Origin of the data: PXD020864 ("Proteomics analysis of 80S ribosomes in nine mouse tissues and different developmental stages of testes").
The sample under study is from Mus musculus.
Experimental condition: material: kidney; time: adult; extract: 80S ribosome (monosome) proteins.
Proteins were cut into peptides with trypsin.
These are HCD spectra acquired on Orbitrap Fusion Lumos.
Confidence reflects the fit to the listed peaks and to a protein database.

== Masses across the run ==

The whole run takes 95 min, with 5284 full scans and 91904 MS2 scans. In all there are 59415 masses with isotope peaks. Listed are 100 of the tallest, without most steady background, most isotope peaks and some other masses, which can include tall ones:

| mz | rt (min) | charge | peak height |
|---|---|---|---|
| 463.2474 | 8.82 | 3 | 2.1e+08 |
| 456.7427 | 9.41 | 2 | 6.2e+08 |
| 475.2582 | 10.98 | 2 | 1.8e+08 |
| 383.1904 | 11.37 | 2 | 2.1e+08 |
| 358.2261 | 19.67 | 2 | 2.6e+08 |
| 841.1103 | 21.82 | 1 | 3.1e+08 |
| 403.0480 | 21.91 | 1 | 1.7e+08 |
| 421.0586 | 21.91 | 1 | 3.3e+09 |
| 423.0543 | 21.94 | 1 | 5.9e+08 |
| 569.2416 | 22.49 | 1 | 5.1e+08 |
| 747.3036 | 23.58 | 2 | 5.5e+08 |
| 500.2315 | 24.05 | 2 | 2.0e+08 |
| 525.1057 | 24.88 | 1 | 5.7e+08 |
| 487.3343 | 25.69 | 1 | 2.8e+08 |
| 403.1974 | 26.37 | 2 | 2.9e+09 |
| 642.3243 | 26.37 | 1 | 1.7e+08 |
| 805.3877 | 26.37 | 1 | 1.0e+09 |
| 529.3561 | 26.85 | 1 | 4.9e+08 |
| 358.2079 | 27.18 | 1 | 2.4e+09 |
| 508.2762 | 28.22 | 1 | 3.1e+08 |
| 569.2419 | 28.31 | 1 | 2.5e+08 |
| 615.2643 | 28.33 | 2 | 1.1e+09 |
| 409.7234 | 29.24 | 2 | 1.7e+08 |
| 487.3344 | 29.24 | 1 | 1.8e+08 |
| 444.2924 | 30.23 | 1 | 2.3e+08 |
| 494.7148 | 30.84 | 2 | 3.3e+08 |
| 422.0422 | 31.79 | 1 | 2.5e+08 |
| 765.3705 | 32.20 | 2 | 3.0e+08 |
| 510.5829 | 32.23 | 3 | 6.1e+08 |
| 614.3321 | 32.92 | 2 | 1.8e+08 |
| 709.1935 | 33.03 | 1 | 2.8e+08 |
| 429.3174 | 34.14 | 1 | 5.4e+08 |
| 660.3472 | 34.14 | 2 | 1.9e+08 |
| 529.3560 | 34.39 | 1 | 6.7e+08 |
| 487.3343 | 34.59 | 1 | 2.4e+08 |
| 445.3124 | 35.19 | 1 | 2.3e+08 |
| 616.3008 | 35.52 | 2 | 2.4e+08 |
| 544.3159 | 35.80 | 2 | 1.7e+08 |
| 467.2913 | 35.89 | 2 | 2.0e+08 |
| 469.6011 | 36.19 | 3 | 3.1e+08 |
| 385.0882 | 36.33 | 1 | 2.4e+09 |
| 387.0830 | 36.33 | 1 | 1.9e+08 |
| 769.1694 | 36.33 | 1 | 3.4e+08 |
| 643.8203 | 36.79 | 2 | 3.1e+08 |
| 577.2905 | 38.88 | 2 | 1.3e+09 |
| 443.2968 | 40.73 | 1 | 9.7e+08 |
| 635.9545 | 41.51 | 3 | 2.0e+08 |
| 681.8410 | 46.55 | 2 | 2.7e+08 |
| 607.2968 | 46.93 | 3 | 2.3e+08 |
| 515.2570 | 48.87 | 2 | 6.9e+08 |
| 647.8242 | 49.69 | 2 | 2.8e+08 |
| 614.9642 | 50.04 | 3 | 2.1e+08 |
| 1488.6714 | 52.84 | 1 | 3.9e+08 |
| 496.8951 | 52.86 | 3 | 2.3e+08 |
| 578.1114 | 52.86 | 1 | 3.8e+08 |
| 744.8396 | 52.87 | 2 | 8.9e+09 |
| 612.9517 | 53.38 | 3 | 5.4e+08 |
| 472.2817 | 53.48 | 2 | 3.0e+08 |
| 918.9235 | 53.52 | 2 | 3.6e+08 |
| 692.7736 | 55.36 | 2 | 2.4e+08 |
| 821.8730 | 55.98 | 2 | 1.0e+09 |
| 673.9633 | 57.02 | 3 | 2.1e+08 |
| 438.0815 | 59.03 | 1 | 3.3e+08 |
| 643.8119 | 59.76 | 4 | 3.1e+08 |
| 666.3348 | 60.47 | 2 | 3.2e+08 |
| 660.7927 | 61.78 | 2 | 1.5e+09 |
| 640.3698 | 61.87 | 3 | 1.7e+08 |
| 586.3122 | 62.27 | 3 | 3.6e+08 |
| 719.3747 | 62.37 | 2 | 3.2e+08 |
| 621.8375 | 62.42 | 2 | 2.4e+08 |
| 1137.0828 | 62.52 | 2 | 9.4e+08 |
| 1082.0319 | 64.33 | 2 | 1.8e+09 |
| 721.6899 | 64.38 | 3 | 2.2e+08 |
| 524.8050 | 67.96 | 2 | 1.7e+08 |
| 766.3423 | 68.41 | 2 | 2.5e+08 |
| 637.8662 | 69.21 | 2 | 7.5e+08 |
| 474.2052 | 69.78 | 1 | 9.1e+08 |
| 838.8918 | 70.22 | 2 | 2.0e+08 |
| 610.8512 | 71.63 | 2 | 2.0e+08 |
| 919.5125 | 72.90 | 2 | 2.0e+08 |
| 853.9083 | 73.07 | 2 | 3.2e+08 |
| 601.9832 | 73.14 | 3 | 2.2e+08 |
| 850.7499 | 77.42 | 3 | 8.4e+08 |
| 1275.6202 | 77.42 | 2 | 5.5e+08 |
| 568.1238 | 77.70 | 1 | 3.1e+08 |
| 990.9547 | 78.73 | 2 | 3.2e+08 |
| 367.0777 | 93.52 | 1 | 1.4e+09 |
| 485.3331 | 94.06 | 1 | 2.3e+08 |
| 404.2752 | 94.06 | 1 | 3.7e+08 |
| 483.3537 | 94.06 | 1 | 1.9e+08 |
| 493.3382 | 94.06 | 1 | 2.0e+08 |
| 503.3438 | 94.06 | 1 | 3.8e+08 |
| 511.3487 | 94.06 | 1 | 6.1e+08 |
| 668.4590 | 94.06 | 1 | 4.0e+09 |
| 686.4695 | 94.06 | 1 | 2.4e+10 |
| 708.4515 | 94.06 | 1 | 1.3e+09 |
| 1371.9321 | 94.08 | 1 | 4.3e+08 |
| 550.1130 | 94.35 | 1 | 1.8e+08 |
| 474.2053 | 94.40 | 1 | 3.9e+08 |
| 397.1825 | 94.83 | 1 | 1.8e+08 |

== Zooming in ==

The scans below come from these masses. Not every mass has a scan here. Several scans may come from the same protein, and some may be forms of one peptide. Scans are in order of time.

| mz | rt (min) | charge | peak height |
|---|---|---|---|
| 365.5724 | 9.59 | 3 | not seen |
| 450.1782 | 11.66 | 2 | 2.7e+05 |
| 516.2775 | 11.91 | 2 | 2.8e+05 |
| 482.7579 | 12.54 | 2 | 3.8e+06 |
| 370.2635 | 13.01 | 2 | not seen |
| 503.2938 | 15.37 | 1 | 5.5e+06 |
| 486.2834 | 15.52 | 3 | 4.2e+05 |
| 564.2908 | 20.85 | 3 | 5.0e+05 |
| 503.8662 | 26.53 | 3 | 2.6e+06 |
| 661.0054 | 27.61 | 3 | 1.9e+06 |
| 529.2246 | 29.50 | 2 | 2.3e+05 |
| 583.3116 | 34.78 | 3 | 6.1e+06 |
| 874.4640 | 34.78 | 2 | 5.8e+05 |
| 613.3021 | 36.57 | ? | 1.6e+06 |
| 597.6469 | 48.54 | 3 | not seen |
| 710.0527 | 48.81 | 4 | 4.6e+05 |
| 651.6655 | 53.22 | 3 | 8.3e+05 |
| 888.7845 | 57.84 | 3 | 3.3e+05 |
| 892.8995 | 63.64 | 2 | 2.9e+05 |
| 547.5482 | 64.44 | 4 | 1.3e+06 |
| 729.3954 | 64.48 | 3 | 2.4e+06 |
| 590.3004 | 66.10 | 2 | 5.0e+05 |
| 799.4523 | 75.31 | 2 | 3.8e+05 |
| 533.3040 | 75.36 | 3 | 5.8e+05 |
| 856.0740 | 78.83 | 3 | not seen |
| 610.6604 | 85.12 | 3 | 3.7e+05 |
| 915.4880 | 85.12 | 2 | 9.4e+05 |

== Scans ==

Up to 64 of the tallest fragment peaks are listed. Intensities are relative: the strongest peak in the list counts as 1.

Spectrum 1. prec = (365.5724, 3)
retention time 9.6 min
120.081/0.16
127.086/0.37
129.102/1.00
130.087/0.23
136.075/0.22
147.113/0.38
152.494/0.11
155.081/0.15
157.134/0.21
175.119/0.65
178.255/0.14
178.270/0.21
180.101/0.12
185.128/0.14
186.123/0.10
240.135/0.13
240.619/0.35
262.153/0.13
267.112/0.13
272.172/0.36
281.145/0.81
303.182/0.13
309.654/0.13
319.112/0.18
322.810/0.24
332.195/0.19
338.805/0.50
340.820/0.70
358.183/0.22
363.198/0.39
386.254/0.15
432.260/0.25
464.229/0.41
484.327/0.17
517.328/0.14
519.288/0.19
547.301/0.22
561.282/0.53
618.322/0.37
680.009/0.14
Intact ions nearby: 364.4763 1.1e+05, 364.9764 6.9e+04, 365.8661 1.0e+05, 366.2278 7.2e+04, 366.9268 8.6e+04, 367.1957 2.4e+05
Match: no confident match

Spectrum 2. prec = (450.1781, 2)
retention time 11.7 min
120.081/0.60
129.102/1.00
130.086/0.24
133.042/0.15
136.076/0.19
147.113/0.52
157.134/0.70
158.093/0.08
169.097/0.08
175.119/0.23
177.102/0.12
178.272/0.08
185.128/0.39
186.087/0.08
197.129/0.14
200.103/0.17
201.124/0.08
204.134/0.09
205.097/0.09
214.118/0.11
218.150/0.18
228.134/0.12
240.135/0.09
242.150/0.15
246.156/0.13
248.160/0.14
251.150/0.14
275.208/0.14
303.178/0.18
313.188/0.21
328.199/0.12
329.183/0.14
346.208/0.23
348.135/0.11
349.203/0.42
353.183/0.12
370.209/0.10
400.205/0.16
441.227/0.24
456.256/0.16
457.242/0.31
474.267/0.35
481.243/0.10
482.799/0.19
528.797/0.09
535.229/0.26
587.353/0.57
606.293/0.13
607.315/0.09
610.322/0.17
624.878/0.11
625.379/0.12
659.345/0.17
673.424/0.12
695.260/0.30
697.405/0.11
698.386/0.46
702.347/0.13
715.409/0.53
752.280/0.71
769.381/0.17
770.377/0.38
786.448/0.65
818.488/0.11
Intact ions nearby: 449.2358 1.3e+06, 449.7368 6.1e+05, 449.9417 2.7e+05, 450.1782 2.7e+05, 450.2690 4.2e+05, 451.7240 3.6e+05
Match: FGC[Carbamidomethyl]C[Carbamidomethyl]EAR - firm, 99%
Assignments: y1 = 175.119, y2 = 246.156, y4 = 535.229, y5 = 695.260, y5++ = 348.135, y6 = 752.280, b2 = 205.097, y1-NH3 = 158.093, a2 = 177.102, F immonium = 120.081, C(cam) immonium = 133.042
Probably mixed in: LAQIQQAK, 2+, precursor 450.27. Ions: y1 = 147.113, b2 = 185.128, y2 = 218.150, b3 = 313.188, y3 = 346.208, y4 = 474.267, y5 = 587.353, y6 = 715.409, y7 = 786.448

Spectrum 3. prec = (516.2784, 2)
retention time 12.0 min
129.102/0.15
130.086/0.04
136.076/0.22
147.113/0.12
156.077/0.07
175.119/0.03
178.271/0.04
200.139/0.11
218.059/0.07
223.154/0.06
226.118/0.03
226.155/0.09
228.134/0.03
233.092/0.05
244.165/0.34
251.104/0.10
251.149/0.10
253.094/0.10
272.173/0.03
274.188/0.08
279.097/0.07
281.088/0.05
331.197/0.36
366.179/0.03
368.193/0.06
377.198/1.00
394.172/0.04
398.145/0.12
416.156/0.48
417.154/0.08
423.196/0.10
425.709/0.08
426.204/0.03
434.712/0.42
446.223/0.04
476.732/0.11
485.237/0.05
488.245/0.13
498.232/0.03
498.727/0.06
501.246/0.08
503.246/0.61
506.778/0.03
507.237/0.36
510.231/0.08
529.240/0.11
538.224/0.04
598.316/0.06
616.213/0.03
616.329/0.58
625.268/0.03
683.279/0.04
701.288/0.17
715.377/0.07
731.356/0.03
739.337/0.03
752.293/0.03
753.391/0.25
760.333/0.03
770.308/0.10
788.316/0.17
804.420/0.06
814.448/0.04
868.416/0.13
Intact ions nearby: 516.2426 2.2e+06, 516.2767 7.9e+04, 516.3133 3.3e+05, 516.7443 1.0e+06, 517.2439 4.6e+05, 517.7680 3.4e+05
Match: NLSTGSGK[Carbamyl]PK - speculative, 30%
Assignments: y1 = 147.113, y2 = 244.165, y8 = 804.420, b2 = 228.134, y1-H2O = 129.102, y1-NH3 = 130.086, y2-H2O = 226.155, b9-NH3 = 868.416, b9-NH3++ = 434.712, a2 = 200.139

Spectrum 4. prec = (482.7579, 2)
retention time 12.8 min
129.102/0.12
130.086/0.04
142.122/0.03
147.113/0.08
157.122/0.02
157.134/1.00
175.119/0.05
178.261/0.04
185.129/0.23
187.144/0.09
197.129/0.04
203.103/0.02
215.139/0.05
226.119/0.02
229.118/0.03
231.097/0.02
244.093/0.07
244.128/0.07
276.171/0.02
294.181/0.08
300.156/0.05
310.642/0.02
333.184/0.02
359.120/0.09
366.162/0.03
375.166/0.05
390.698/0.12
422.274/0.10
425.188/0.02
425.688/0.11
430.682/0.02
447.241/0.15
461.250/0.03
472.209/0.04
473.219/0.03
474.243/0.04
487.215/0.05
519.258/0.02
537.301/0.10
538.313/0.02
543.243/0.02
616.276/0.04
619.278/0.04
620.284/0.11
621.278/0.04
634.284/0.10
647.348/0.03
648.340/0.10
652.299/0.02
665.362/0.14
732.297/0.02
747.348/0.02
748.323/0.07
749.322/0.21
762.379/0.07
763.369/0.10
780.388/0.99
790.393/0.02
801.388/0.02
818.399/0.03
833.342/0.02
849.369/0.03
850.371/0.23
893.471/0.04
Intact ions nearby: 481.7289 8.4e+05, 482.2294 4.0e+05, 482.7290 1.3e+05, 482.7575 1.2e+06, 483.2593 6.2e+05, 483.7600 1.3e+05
Match: AIDQDKFK - firm, 99%
Assignments: y1 = 147.113, y2 = 294.181, y3 = 422.274, y4 = 537.301, y5 = 665.362, y5++ = 333.184, y6 = 780.388, y6++ = 390.698, y7 = 893.471, y7++ = 447.241, b2 = 185.129, b3 = 300.156, b5 = 543.243, b7 = 818.399, y1-H2O = 129.102, y1-NH3 = 130.086, y2-H2O = 276.171, y5-H2O = 647.348, y5-NH3 = 648.340, y6-H2O = 762.379, y6-NH3 = 763.369, a2 = 157.134, p-NH3++ = 474.243, internal-ID = 229.118, internal-DQ = 244.093, internal-DK = 244.128, internal-DQD = 359.120, internal-DQDK = 487.215, internal-QDKF = 519.258
Probably mixed in: ITEFC[Carbamidomethyl]HR, 2+, precursor 481.73. Ions: y1 = 175.119, b2 = 215.139, y3 = 472.209, y4 = 619.278, y5 = 748.323, y6 = 849.369

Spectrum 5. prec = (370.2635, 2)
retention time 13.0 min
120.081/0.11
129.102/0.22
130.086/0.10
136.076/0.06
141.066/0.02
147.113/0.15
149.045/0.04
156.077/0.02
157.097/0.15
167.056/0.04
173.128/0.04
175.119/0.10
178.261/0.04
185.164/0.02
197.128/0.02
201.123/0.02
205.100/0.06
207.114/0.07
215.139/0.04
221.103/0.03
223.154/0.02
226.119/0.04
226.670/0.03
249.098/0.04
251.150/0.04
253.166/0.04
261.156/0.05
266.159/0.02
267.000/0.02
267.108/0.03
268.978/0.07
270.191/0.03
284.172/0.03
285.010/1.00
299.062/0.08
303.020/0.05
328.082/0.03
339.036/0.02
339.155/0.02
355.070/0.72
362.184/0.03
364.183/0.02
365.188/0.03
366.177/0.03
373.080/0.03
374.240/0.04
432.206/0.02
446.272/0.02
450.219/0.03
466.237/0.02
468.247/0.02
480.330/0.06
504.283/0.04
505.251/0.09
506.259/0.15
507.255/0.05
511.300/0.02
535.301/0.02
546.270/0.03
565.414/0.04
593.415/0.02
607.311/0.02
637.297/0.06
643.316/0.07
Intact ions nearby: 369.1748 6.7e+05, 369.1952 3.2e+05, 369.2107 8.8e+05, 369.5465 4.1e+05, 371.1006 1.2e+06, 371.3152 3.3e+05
Match: none found

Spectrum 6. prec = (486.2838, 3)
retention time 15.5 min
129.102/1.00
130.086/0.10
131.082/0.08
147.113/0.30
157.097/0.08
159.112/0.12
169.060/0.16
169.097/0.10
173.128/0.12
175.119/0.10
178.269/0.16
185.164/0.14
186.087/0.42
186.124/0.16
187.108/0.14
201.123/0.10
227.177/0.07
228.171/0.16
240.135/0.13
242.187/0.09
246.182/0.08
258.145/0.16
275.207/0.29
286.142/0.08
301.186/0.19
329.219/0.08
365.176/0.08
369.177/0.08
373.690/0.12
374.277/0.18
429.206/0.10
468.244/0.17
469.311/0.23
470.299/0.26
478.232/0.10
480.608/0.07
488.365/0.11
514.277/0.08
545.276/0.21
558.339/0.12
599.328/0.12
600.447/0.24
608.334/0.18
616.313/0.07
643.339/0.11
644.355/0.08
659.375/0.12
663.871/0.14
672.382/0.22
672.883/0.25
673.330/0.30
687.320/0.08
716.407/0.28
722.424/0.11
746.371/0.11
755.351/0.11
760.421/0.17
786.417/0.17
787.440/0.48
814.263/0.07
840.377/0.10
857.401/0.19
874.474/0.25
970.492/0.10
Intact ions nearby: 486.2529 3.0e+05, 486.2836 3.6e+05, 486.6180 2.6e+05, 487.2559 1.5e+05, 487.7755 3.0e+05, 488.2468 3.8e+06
Match: IKEEDNQLIVKK - firm, 99%
Assignments: y1 = 147.113, y2 = 275.207, y3 = 374.277, y5 = 600.447, y10++ = 608.334, y11++ = 672.382, b2 = 242.187, b6++ = 365.176, b7 = 857.401, b7++ = 429.206, b8 = 970.492, y1-H2O = 129.102, y1-NH3 = 130.086, y10-H2O++ = 599.328, y11-NH3++ = 663.871, b7-NH3 = 840.377, p-NH3+++ = 480.608, y11++ 13C = 672.883

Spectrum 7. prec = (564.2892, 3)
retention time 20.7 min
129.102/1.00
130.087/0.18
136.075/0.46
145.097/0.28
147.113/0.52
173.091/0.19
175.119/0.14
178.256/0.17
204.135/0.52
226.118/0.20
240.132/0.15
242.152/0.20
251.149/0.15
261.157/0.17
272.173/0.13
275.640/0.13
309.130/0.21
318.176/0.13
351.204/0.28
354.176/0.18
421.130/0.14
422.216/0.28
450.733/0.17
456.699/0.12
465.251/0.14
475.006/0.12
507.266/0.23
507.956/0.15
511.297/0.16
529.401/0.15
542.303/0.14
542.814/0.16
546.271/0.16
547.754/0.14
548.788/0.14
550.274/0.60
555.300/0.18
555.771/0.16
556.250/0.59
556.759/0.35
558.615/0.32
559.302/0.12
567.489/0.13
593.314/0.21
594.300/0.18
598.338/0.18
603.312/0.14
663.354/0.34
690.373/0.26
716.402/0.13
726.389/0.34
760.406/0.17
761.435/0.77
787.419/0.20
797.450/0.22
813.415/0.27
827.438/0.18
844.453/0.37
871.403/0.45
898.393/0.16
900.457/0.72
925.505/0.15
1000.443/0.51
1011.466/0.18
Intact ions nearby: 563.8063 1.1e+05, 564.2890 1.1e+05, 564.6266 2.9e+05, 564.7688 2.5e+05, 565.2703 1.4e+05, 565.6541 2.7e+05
Match: [Carbamyl]-QHLQIQSSQSHLNK - good, 90%
Assignments: y1 = 147.113, y2 = 261.157, y4 = 511.297, y5 = 598.338, y6 = 726.389, y7 = 813.415, y8 = 900.457, y8++ = 450.733, y13++ = 760.406, b2 = 309.130, b3 = 422.216, b4 = 550.274, b4++ = 275.640, b5 = 663.354, y1-H2O = 129.102, y1-NH3 = 130.087, p-NH3+++ = 558.615

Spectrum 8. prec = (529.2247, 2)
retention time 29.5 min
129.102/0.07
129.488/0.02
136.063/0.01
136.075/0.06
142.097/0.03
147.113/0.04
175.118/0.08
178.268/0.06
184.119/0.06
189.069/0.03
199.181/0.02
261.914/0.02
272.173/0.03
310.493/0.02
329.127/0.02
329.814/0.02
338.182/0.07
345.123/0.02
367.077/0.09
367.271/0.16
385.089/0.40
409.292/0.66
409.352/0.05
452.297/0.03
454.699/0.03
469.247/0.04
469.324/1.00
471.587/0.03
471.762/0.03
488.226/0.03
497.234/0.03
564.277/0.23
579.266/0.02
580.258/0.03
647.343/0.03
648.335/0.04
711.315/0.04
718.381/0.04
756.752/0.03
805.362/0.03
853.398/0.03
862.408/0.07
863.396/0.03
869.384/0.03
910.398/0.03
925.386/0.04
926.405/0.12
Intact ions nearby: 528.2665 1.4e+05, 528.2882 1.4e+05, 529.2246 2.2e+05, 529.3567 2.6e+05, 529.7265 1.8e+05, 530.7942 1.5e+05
Match: MGGTM[Oxidation]PEYR - firm, 99%
Assignments: y1 = 175.118, y2 = 338.182, y4 = 564.277, y5 = 711.315, y7 = 869.384, y8 = 926.405, b2 = 189.069, y8-CH4SO = 862.408, y8-H2O++ = 454.699, b4-H2O = 329.127, Y immonium = 136.075

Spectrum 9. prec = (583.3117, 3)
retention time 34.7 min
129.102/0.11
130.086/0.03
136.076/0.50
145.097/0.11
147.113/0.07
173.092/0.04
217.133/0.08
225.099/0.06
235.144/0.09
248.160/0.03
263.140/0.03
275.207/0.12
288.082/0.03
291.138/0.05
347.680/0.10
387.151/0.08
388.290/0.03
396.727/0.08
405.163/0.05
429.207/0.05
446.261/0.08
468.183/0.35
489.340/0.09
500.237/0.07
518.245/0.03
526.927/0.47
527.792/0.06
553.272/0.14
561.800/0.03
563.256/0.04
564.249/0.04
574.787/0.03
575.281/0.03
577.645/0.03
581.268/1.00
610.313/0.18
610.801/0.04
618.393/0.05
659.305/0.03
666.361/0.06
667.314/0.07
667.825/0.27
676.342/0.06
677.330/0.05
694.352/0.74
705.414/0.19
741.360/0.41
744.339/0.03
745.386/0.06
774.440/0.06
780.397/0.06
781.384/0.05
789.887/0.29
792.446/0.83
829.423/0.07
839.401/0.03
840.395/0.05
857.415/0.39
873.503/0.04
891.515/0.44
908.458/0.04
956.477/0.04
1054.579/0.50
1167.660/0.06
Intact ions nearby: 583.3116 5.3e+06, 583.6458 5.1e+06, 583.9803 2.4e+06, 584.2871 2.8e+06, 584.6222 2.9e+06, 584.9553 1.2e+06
Match: HSENILYVSSETIKK - firm, 99%
Assignments: y1 = 147.113, y2 = 275.207, y3 = 388.290, y4 = 489.340, y6 = 705.414, y7 = 792.446, y7++ = 396.727, y8 = 891.515, y8++ = 446.261, y9 = 1054.579, y9++ = 527.792, y10 = 1167.660, b2 = 225.099, b4 = 468.183, b5 = 581.268, b5++ = 291.138, b6 = 694.352, b6++ = 347.680, b7 = 857.415, b7++ = 429.207, b8 = 956.477, y1-H2O = 129.102, y1-NH3 = 130.086, y7-H2O = 774.440, y8-H2O = 873.503, b5-H2O = 563.256, b6-H2O = 676.342, b6-NH3 = 677.330, b7-H2O = 839.401, b7-NH3 = 840.395, a6 = 666.361, a7 = 829.423, internal-YV-CO = 235.144, internal-YV = 263.140, internal-SSET = 405.163, Y immonium = 136.076
Probably mixed in: GDDVINASGYR, 2+, precursor 583.77. Ions: b3 = 288.082, b4 = 387.151, b5 = 500.237, y5 = 553.272, y6 = 667.314, y7 = 780.397

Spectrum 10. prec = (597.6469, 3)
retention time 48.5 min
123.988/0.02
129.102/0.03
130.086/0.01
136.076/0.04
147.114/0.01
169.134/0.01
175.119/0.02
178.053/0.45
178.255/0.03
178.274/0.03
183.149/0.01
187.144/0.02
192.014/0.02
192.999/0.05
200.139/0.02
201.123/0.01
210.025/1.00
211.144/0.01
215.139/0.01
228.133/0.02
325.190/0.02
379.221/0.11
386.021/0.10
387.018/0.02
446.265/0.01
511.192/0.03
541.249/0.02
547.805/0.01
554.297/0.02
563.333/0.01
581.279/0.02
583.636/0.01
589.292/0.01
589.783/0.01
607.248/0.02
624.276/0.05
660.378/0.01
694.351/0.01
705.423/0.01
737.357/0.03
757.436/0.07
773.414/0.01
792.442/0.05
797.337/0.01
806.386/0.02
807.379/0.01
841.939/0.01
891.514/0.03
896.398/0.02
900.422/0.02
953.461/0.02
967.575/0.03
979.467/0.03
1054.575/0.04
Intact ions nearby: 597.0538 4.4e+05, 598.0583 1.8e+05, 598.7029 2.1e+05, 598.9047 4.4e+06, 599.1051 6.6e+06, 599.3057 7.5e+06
Match: [Carbamyl]-HSENILYVSSETIKK - speculative, 35%
Assignments: y1 = 147.114, y6 = 705.423, y7 = 792.442, y8 = 891.514, y8++ = 446.265, y9 = 1054.575, b4 = 511.192, b5 = 624.276, b6 = 737.357, b7 = 900.422, y1-H2O = 129.102, y1-NH3 = 130.086, b5-NH3 = 607.248, Y immonium = 136.076

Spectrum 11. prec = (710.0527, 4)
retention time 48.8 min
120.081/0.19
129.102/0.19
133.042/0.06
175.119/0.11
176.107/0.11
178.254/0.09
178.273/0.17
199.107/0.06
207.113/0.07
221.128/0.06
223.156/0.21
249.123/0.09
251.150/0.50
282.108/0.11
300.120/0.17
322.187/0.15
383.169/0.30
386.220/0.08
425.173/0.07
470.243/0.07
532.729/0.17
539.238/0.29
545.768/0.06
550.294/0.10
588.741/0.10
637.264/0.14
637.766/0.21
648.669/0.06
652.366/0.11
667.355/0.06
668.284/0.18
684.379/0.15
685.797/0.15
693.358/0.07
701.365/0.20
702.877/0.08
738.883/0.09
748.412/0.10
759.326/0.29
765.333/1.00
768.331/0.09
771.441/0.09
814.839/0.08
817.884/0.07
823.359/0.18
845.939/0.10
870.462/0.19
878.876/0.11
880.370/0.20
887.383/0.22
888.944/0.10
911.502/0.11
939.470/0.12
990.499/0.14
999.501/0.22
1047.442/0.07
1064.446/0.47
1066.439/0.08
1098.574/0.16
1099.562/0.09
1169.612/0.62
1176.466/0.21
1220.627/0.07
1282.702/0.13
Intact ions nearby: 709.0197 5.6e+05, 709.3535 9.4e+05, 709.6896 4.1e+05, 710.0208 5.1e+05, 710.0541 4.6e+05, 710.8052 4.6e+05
Match: SFC[Carbamidomethyl]HEEKEEPPFQQPSDPEGC[Carbamidomethyl]FR - firm, 99%
Assignments: y1 = 175.119, y2 = 322.187, y4 = 539.238, y5 = 668.284, y6 = 765.333, y6++ = 383.169, y7 = 880.370, y9 = 1064.446, y9++ = 532.729, b9 = 1176.466, b9++ = 588.741, b10++ = 637.264, b10+++ = 425.173, b11++ = 685.797, b12++ = 759.326, b13++ = 823.359, b14++ = 887.383, b13-NH3++ = 814.839, b14-NH3++ = 878.876, a2 = 207.113, internal-PSD-H2O = 282.108, internal-PSD = 300.120, internal-PPFQ = 470.243, F immonium = 120.081, C(cam) immonium = 133.042, b10++ 13C = 637.766

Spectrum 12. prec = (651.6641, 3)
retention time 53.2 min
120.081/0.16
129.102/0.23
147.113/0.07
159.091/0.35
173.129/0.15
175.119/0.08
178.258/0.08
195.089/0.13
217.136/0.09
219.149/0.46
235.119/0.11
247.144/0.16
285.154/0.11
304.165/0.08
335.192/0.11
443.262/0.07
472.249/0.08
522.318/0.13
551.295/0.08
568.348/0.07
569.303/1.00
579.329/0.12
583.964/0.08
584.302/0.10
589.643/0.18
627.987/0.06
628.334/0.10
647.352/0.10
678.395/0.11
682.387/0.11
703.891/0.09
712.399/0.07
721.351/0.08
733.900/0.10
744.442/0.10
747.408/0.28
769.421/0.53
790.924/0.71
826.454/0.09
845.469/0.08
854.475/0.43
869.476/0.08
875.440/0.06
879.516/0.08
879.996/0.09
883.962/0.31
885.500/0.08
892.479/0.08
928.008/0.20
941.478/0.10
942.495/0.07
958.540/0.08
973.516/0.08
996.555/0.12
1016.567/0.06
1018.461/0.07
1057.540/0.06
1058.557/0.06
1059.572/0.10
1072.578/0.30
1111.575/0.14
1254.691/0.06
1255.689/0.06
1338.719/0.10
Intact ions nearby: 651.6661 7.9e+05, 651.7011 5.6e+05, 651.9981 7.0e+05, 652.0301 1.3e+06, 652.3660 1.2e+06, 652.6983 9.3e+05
Match: ADWSSLSRDEKVQLYR - firm, 99%
Assignments: y1 = 175.119, y4 = 579.329, y5 = 678.395, y10++ = 647.352, y11++ = 703.891, y12++ = 747.408, y13++ = 790.924, y14++ = 883.962, y14+++ = 589.643, y15++ = 941.478, y15+++ = 627.987, b9 = 1018.461, W immonium = 159.091
Probably mixed in: VFGALKGAVDGGLSIPHSTK, 3+, precursor 652.03. Ions: y1 = 147.113, b2 = 247.144, b3 = 304.165, y3 = 335.192, y4 = 472.249, y5 = 569.303, y6 = 682.387, b8 = 744.442, y7 = 769.421, b10 = 958.540, y10 = 996.555, b12 = 1072.578, y11 = 1111.575

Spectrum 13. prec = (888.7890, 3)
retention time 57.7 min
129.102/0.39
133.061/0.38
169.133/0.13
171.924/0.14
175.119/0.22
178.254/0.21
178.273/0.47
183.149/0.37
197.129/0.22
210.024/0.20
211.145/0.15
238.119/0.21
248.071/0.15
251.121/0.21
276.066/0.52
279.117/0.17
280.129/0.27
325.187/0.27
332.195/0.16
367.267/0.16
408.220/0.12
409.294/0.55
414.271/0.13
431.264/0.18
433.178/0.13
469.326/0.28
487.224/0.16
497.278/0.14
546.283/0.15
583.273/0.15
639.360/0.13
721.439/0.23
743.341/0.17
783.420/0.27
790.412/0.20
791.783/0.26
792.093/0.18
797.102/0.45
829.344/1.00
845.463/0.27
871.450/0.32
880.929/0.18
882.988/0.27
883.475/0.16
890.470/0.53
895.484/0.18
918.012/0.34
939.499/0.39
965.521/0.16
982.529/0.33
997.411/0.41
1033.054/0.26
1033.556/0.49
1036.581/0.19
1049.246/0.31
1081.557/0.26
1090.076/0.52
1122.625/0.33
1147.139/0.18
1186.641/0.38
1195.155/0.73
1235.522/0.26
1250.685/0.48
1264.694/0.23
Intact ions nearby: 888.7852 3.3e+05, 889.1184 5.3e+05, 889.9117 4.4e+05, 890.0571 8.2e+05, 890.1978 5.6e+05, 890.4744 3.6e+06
Match: DC[Carbamidomethyl]PLNTEAASNKLQSSNIFTVAKR - good, 90%
Assignments: y1 = 175.119, y6 = 721.439, y10 = 1122.625, y11 = 1250.685, y17++ = 918.012, y18++ = 982.529, y19++ = 1033.054, y20++ = 1090.076, y22++ = 1195.155, y22+++ = 797.102, b2 = 276.066, y20-NH3++ = 1081.557, y22-NH3++ = 1186.641, a2 = 248.071, internal-PLN = 325.187, y19++ 13C = 1033.556

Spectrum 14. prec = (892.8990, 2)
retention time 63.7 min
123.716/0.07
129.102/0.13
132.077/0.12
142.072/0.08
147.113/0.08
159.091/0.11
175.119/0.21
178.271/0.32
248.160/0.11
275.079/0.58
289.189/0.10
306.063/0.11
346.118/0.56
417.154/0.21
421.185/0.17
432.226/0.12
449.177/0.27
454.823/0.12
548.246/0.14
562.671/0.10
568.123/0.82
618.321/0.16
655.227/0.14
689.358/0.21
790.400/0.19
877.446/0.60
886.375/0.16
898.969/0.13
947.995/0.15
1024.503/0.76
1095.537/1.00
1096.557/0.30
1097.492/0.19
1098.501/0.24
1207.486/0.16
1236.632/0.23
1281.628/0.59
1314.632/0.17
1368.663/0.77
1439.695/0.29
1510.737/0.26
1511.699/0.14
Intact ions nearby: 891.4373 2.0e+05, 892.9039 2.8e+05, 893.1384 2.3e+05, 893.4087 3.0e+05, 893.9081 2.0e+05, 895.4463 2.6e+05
Match: NC[Carbamidomethyl]AASWAFSTASVAADR - good, 90%
Assignments: y1 = 175.119, y4 = 432.226, y6 = 618.321, y7 = 689.358, y8 = 790.400, y9 = 877.446, y10 = 1024.503, y11 = 1095.537, y12 = 1281.628, y13 = 1368.663, y14 = 1439.695, y15 = 1510.737, b2 = 275.079, b3 = 346.118, b4 = 417.154, W immonium = 159.091

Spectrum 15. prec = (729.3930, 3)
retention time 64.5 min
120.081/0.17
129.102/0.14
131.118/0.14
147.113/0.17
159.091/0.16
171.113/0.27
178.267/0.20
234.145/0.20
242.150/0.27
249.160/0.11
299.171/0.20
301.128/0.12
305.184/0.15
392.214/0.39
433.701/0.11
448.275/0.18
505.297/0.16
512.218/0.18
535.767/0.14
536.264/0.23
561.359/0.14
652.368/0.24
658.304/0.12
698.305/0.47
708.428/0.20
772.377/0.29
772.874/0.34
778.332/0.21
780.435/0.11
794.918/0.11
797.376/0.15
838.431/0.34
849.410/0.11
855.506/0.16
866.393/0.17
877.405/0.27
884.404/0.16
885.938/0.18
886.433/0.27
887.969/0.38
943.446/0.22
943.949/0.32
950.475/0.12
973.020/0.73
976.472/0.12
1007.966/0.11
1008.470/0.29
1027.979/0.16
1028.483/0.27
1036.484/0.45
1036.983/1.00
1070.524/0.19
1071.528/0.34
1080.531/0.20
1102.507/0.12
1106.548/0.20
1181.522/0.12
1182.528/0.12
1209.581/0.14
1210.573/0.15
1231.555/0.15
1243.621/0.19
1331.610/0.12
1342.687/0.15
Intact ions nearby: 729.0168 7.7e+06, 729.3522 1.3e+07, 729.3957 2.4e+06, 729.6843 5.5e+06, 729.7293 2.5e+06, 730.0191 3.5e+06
Match: LQGLVSFVVHSQDQIMTKR - good, 90%
Assignments: y10 = 1243.621, y11 = 1342.687, y13++ = 794.918, y14++ = 838.431, y15++ = 887.969, y17++ = 973.020, b2 = 242.150, b3 = 299.171, F immonium = 120.081

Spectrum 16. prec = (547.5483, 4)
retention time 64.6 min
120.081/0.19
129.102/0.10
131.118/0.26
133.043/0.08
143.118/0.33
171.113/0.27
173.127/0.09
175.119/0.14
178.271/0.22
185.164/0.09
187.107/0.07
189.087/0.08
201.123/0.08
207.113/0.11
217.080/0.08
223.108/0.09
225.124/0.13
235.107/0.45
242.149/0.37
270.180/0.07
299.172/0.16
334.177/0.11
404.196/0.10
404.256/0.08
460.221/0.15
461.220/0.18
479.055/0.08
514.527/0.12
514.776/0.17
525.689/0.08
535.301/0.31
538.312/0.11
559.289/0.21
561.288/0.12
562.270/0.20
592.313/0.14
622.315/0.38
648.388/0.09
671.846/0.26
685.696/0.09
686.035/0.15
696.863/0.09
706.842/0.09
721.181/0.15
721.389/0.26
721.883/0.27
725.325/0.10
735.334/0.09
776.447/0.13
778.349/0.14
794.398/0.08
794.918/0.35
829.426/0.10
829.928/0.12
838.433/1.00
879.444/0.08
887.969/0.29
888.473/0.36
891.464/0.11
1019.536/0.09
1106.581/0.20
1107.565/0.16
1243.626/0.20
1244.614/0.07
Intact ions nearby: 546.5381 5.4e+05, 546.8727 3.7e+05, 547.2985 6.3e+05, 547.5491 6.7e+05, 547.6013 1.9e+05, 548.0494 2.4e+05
Match: LQGLVSFVVHSQDQIMTKR isolated at M+1 - firm, 99%
Assignments: y1 = 175.119, y3 = 404.256, y4 = 535.301, y5 = 648.388, y6 = 776.447, y7 = 891.464, y8 = 1019.536, y9 = 1106.581, y10 = 1243.626, y10++ = 622.315, y11++ = 671.846, y12++ = 721.389, y13++ = 794.918, y14++ = 838.433, y14+++ = 559.289, y15++ = 887.969, y15+++ = 592.313, b2 = 242.149, b3 = 299.172, y14-H2O++ = 829.426, y14-NH3++ = 829.928, y15-NH3++ = 879.444, b2-NH3 = 225.124, b13-H2O++ = 696.863, internal-GL-CO = 143.118, internal-GL = 171.113, internal-VS = 187.107, internal-SF-CO = 207.113, internal-SF = 235.107, internal-GLV = 270.180, internal-VSF = 334.177, F immonium = 120.081, y15++ 13C = 888.473

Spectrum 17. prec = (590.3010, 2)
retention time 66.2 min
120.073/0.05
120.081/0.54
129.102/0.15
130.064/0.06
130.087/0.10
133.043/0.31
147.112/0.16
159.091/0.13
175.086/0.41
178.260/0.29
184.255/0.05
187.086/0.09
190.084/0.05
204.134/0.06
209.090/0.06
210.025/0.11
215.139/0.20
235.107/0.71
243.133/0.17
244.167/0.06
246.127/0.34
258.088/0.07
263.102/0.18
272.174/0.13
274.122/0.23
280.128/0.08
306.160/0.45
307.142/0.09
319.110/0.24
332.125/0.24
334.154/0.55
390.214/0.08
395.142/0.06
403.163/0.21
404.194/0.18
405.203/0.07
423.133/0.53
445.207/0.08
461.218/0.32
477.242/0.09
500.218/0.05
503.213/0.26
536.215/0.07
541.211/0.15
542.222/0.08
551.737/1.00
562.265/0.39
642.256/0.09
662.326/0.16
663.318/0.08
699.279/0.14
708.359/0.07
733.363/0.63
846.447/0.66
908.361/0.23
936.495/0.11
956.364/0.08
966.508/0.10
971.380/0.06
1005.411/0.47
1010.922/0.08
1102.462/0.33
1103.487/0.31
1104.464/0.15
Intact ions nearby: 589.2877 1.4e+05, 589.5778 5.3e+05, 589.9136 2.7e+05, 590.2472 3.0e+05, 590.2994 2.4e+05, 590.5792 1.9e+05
Match: FWIAANSWGK - firm, 99%
Assignments: y1 = 147.112, y2 = 204.134, y3 = 390.214, y4 = 477.242, y6 = 662.326, y7 = 733.363, y8 = 846.447, b2 = 334.154, y1-H2O = 129.102, y1-NH3 = 130.087, a2 = 306.160, F immonium = 120.081, W immonium = 159.091

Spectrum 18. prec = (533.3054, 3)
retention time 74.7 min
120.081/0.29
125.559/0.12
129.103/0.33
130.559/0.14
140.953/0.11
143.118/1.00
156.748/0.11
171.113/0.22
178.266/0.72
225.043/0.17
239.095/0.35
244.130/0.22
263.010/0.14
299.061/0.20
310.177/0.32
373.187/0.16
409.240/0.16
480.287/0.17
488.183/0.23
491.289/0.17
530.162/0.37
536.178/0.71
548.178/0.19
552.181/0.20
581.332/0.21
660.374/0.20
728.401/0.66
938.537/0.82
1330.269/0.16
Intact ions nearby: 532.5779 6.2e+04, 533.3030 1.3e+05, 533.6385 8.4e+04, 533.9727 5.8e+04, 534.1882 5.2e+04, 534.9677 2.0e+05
Match: GLVDKFPLFTAVYK - firm, 99%
Assignments: y2 = 310.177, y3 = 409.240, y4 = 480.287, y5 = 581.332, y6 = 728.401, y8 = 938.537, b2 = 171.113, b6 = 660.374, y1-H2O = 129.103, a2 = 143.118, internal-DK = 244.130, F immonium = 120.081

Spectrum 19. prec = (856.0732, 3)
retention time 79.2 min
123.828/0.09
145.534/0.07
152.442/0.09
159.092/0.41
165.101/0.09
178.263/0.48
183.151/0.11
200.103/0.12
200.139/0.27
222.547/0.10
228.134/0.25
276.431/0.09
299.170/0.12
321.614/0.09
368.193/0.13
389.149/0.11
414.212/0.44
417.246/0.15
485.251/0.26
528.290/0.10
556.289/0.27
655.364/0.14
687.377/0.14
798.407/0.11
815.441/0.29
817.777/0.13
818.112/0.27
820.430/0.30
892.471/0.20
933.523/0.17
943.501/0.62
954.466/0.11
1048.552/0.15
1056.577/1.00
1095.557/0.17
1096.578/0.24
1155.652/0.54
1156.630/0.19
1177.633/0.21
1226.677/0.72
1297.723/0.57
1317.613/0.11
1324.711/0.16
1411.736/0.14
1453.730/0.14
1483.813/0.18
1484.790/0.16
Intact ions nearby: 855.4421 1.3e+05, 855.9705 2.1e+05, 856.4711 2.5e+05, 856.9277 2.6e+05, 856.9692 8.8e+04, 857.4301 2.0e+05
Match: LGQLENC[Carbamidomethyl]HC[Carbamidomethyl]EKTC[Carbamidomethyl]QVSGLLYR isolated at M+1 - tentative, 60%
Assignments: y9 = 1095.557, y11 = 1324.711, y12 = 1453.730, b3 = 299.170

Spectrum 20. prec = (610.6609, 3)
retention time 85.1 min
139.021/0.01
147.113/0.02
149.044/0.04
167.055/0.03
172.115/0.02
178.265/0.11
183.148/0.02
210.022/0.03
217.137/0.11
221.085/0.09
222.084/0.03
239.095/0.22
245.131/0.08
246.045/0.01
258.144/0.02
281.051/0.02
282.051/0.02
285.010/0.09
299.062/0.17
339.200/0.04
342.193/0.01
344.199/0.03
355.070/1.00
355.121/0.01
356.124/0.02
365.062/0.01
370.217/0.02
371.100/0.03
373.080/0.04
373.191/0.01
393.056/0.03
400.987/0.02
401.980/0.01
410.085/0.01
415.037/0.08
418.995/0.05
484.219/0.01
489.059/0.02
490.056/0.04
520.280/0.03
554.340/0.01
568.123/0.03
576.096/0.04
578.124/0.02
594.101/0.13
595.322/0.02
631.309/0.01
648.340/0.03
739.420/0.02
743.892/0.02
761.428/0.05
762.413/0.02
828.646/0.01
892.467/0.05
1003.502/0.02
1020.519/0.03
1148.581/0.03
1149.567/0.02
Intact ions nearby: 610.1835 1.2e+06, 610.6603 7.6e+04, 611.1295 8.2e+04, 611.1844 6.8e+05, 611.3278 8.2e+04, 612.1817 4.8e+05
Match: MIVPLQGAQMLQMLEK - firm, 99%
Assignments: y1 = 147.113, y4 = 520.280, y5 = 648.340, y6 = 761.428, y7 = 892.467, y8 = 1020.519, y10 = 1148.581, y13++ = 743.892, b2 = 245.131, b3 = 344.199, b5 = 554.340, b7 = 739.420, y2-H2O = 258.144, y5-NH3 = 631.309, y8-NH3 = 1003.502, a2 = 217.137

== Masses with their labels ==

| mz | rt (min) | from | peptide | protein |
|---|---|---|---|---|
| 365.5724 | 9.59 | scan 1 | unassigned | - |
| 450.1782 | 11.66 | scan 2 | FGC[Carbamidomethyl]C[Carbamidomethyl]EAR | Tinag |
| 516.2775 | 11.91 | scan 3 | NLSTGSGK[Carbamyl]PK (only a guess) | Glyat, if the peptide is right |
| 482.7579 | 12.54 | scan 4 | AIDQDKFK | Glyat |
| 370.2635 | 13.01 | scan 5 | unassigned | - |
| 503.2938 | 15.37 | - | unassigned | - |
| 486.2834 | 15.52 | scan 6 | IKEEDNQLIVKK | Cd82 |
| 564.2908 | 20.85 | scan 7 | [Carbamyl]-QHLQIQSSQSHLNK | Glyat |
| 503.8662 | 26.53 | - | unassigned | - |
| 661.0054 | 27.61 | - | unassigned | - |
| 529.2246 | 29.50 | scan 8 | MGGTM[Oxidation]PEYR | Glyat |
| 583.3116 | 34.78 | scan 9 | HSENILYVSSETIKK | Glyat |
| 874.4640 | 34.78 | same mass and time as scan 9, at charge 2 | HSENILYVSSETIKK | Glyat |
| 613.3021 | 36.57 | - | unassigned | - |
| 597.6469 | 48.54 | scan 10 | [Carbamyl]-HSENILYVSSETIKK (only a guess) | Glyat, if the peptide is right |
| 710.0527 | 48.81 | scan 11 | SFC[Carbamidomethyl]HEEKEEPPFQQPSDPEGC[Carbamidomethyl]FR | Tinag |
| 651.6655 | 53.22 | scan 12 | ADWSSLSRDEKVQLYR | Cox4i1 |
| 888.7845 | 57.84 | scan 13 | DC[Carbamidomethyl]PLNTEAASNKLQSSNIFTVAKR | Ap1b1 |
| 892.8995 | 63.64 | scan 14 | NC[Carbamidomethyl]AASWAFSTASVAADR | Tinag |
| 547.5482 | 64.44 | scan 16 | LQGLVSFVVHSQDQIMTKR isolated at M+1 | Glyat |
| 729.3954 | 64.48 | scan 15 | LQGLVSFVVHSQDQIMTKR | Glyat |
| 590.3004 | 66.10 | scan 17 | FWIAANSWGK | Tinag |
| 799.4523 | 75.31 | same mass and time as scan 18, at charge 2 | GLVDKFPLFTAVYK | Gpd1 |
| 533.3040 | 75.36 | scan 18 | GLVDKFPLFTAVYK | Gpd1 |
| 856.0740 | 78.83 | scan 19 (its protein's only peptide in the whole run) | LGQLENC[Carbamidomethyl]HC[Carbamidomethyl]EKTC[Carbamidomethyl]QVSGLLYR isolated at M+1 (uncertain) | Nell1, if the peptide is right (rests on one peptide) |
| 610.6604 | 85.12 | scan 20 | MIVPLQGAQMLQMLEK | Glyat |
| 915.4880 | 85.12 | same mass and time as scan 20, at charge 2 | MIVPLQGAQMLQMLEK | Glyat |

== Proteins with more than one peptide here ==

- Scans 2, 11, 14 and 17: 4 peptides of Tubulointerstitial nephritis antigen-like (Tinag, Q9WUR0). These scans cover residues 59-65, 99-121, 238-254 and 430-439 of its 475 residues.
- Scans 4, 7, 8, 9, 15, 16 and 20: 6 peptides of Glycine N-acyltransferase (Glyat, Q91XE0). These scans cover residues 1-16, 100-113, 128-142, 162-169 and 230-257 of its 296 residues. Scans 3 and 10 may belong here too.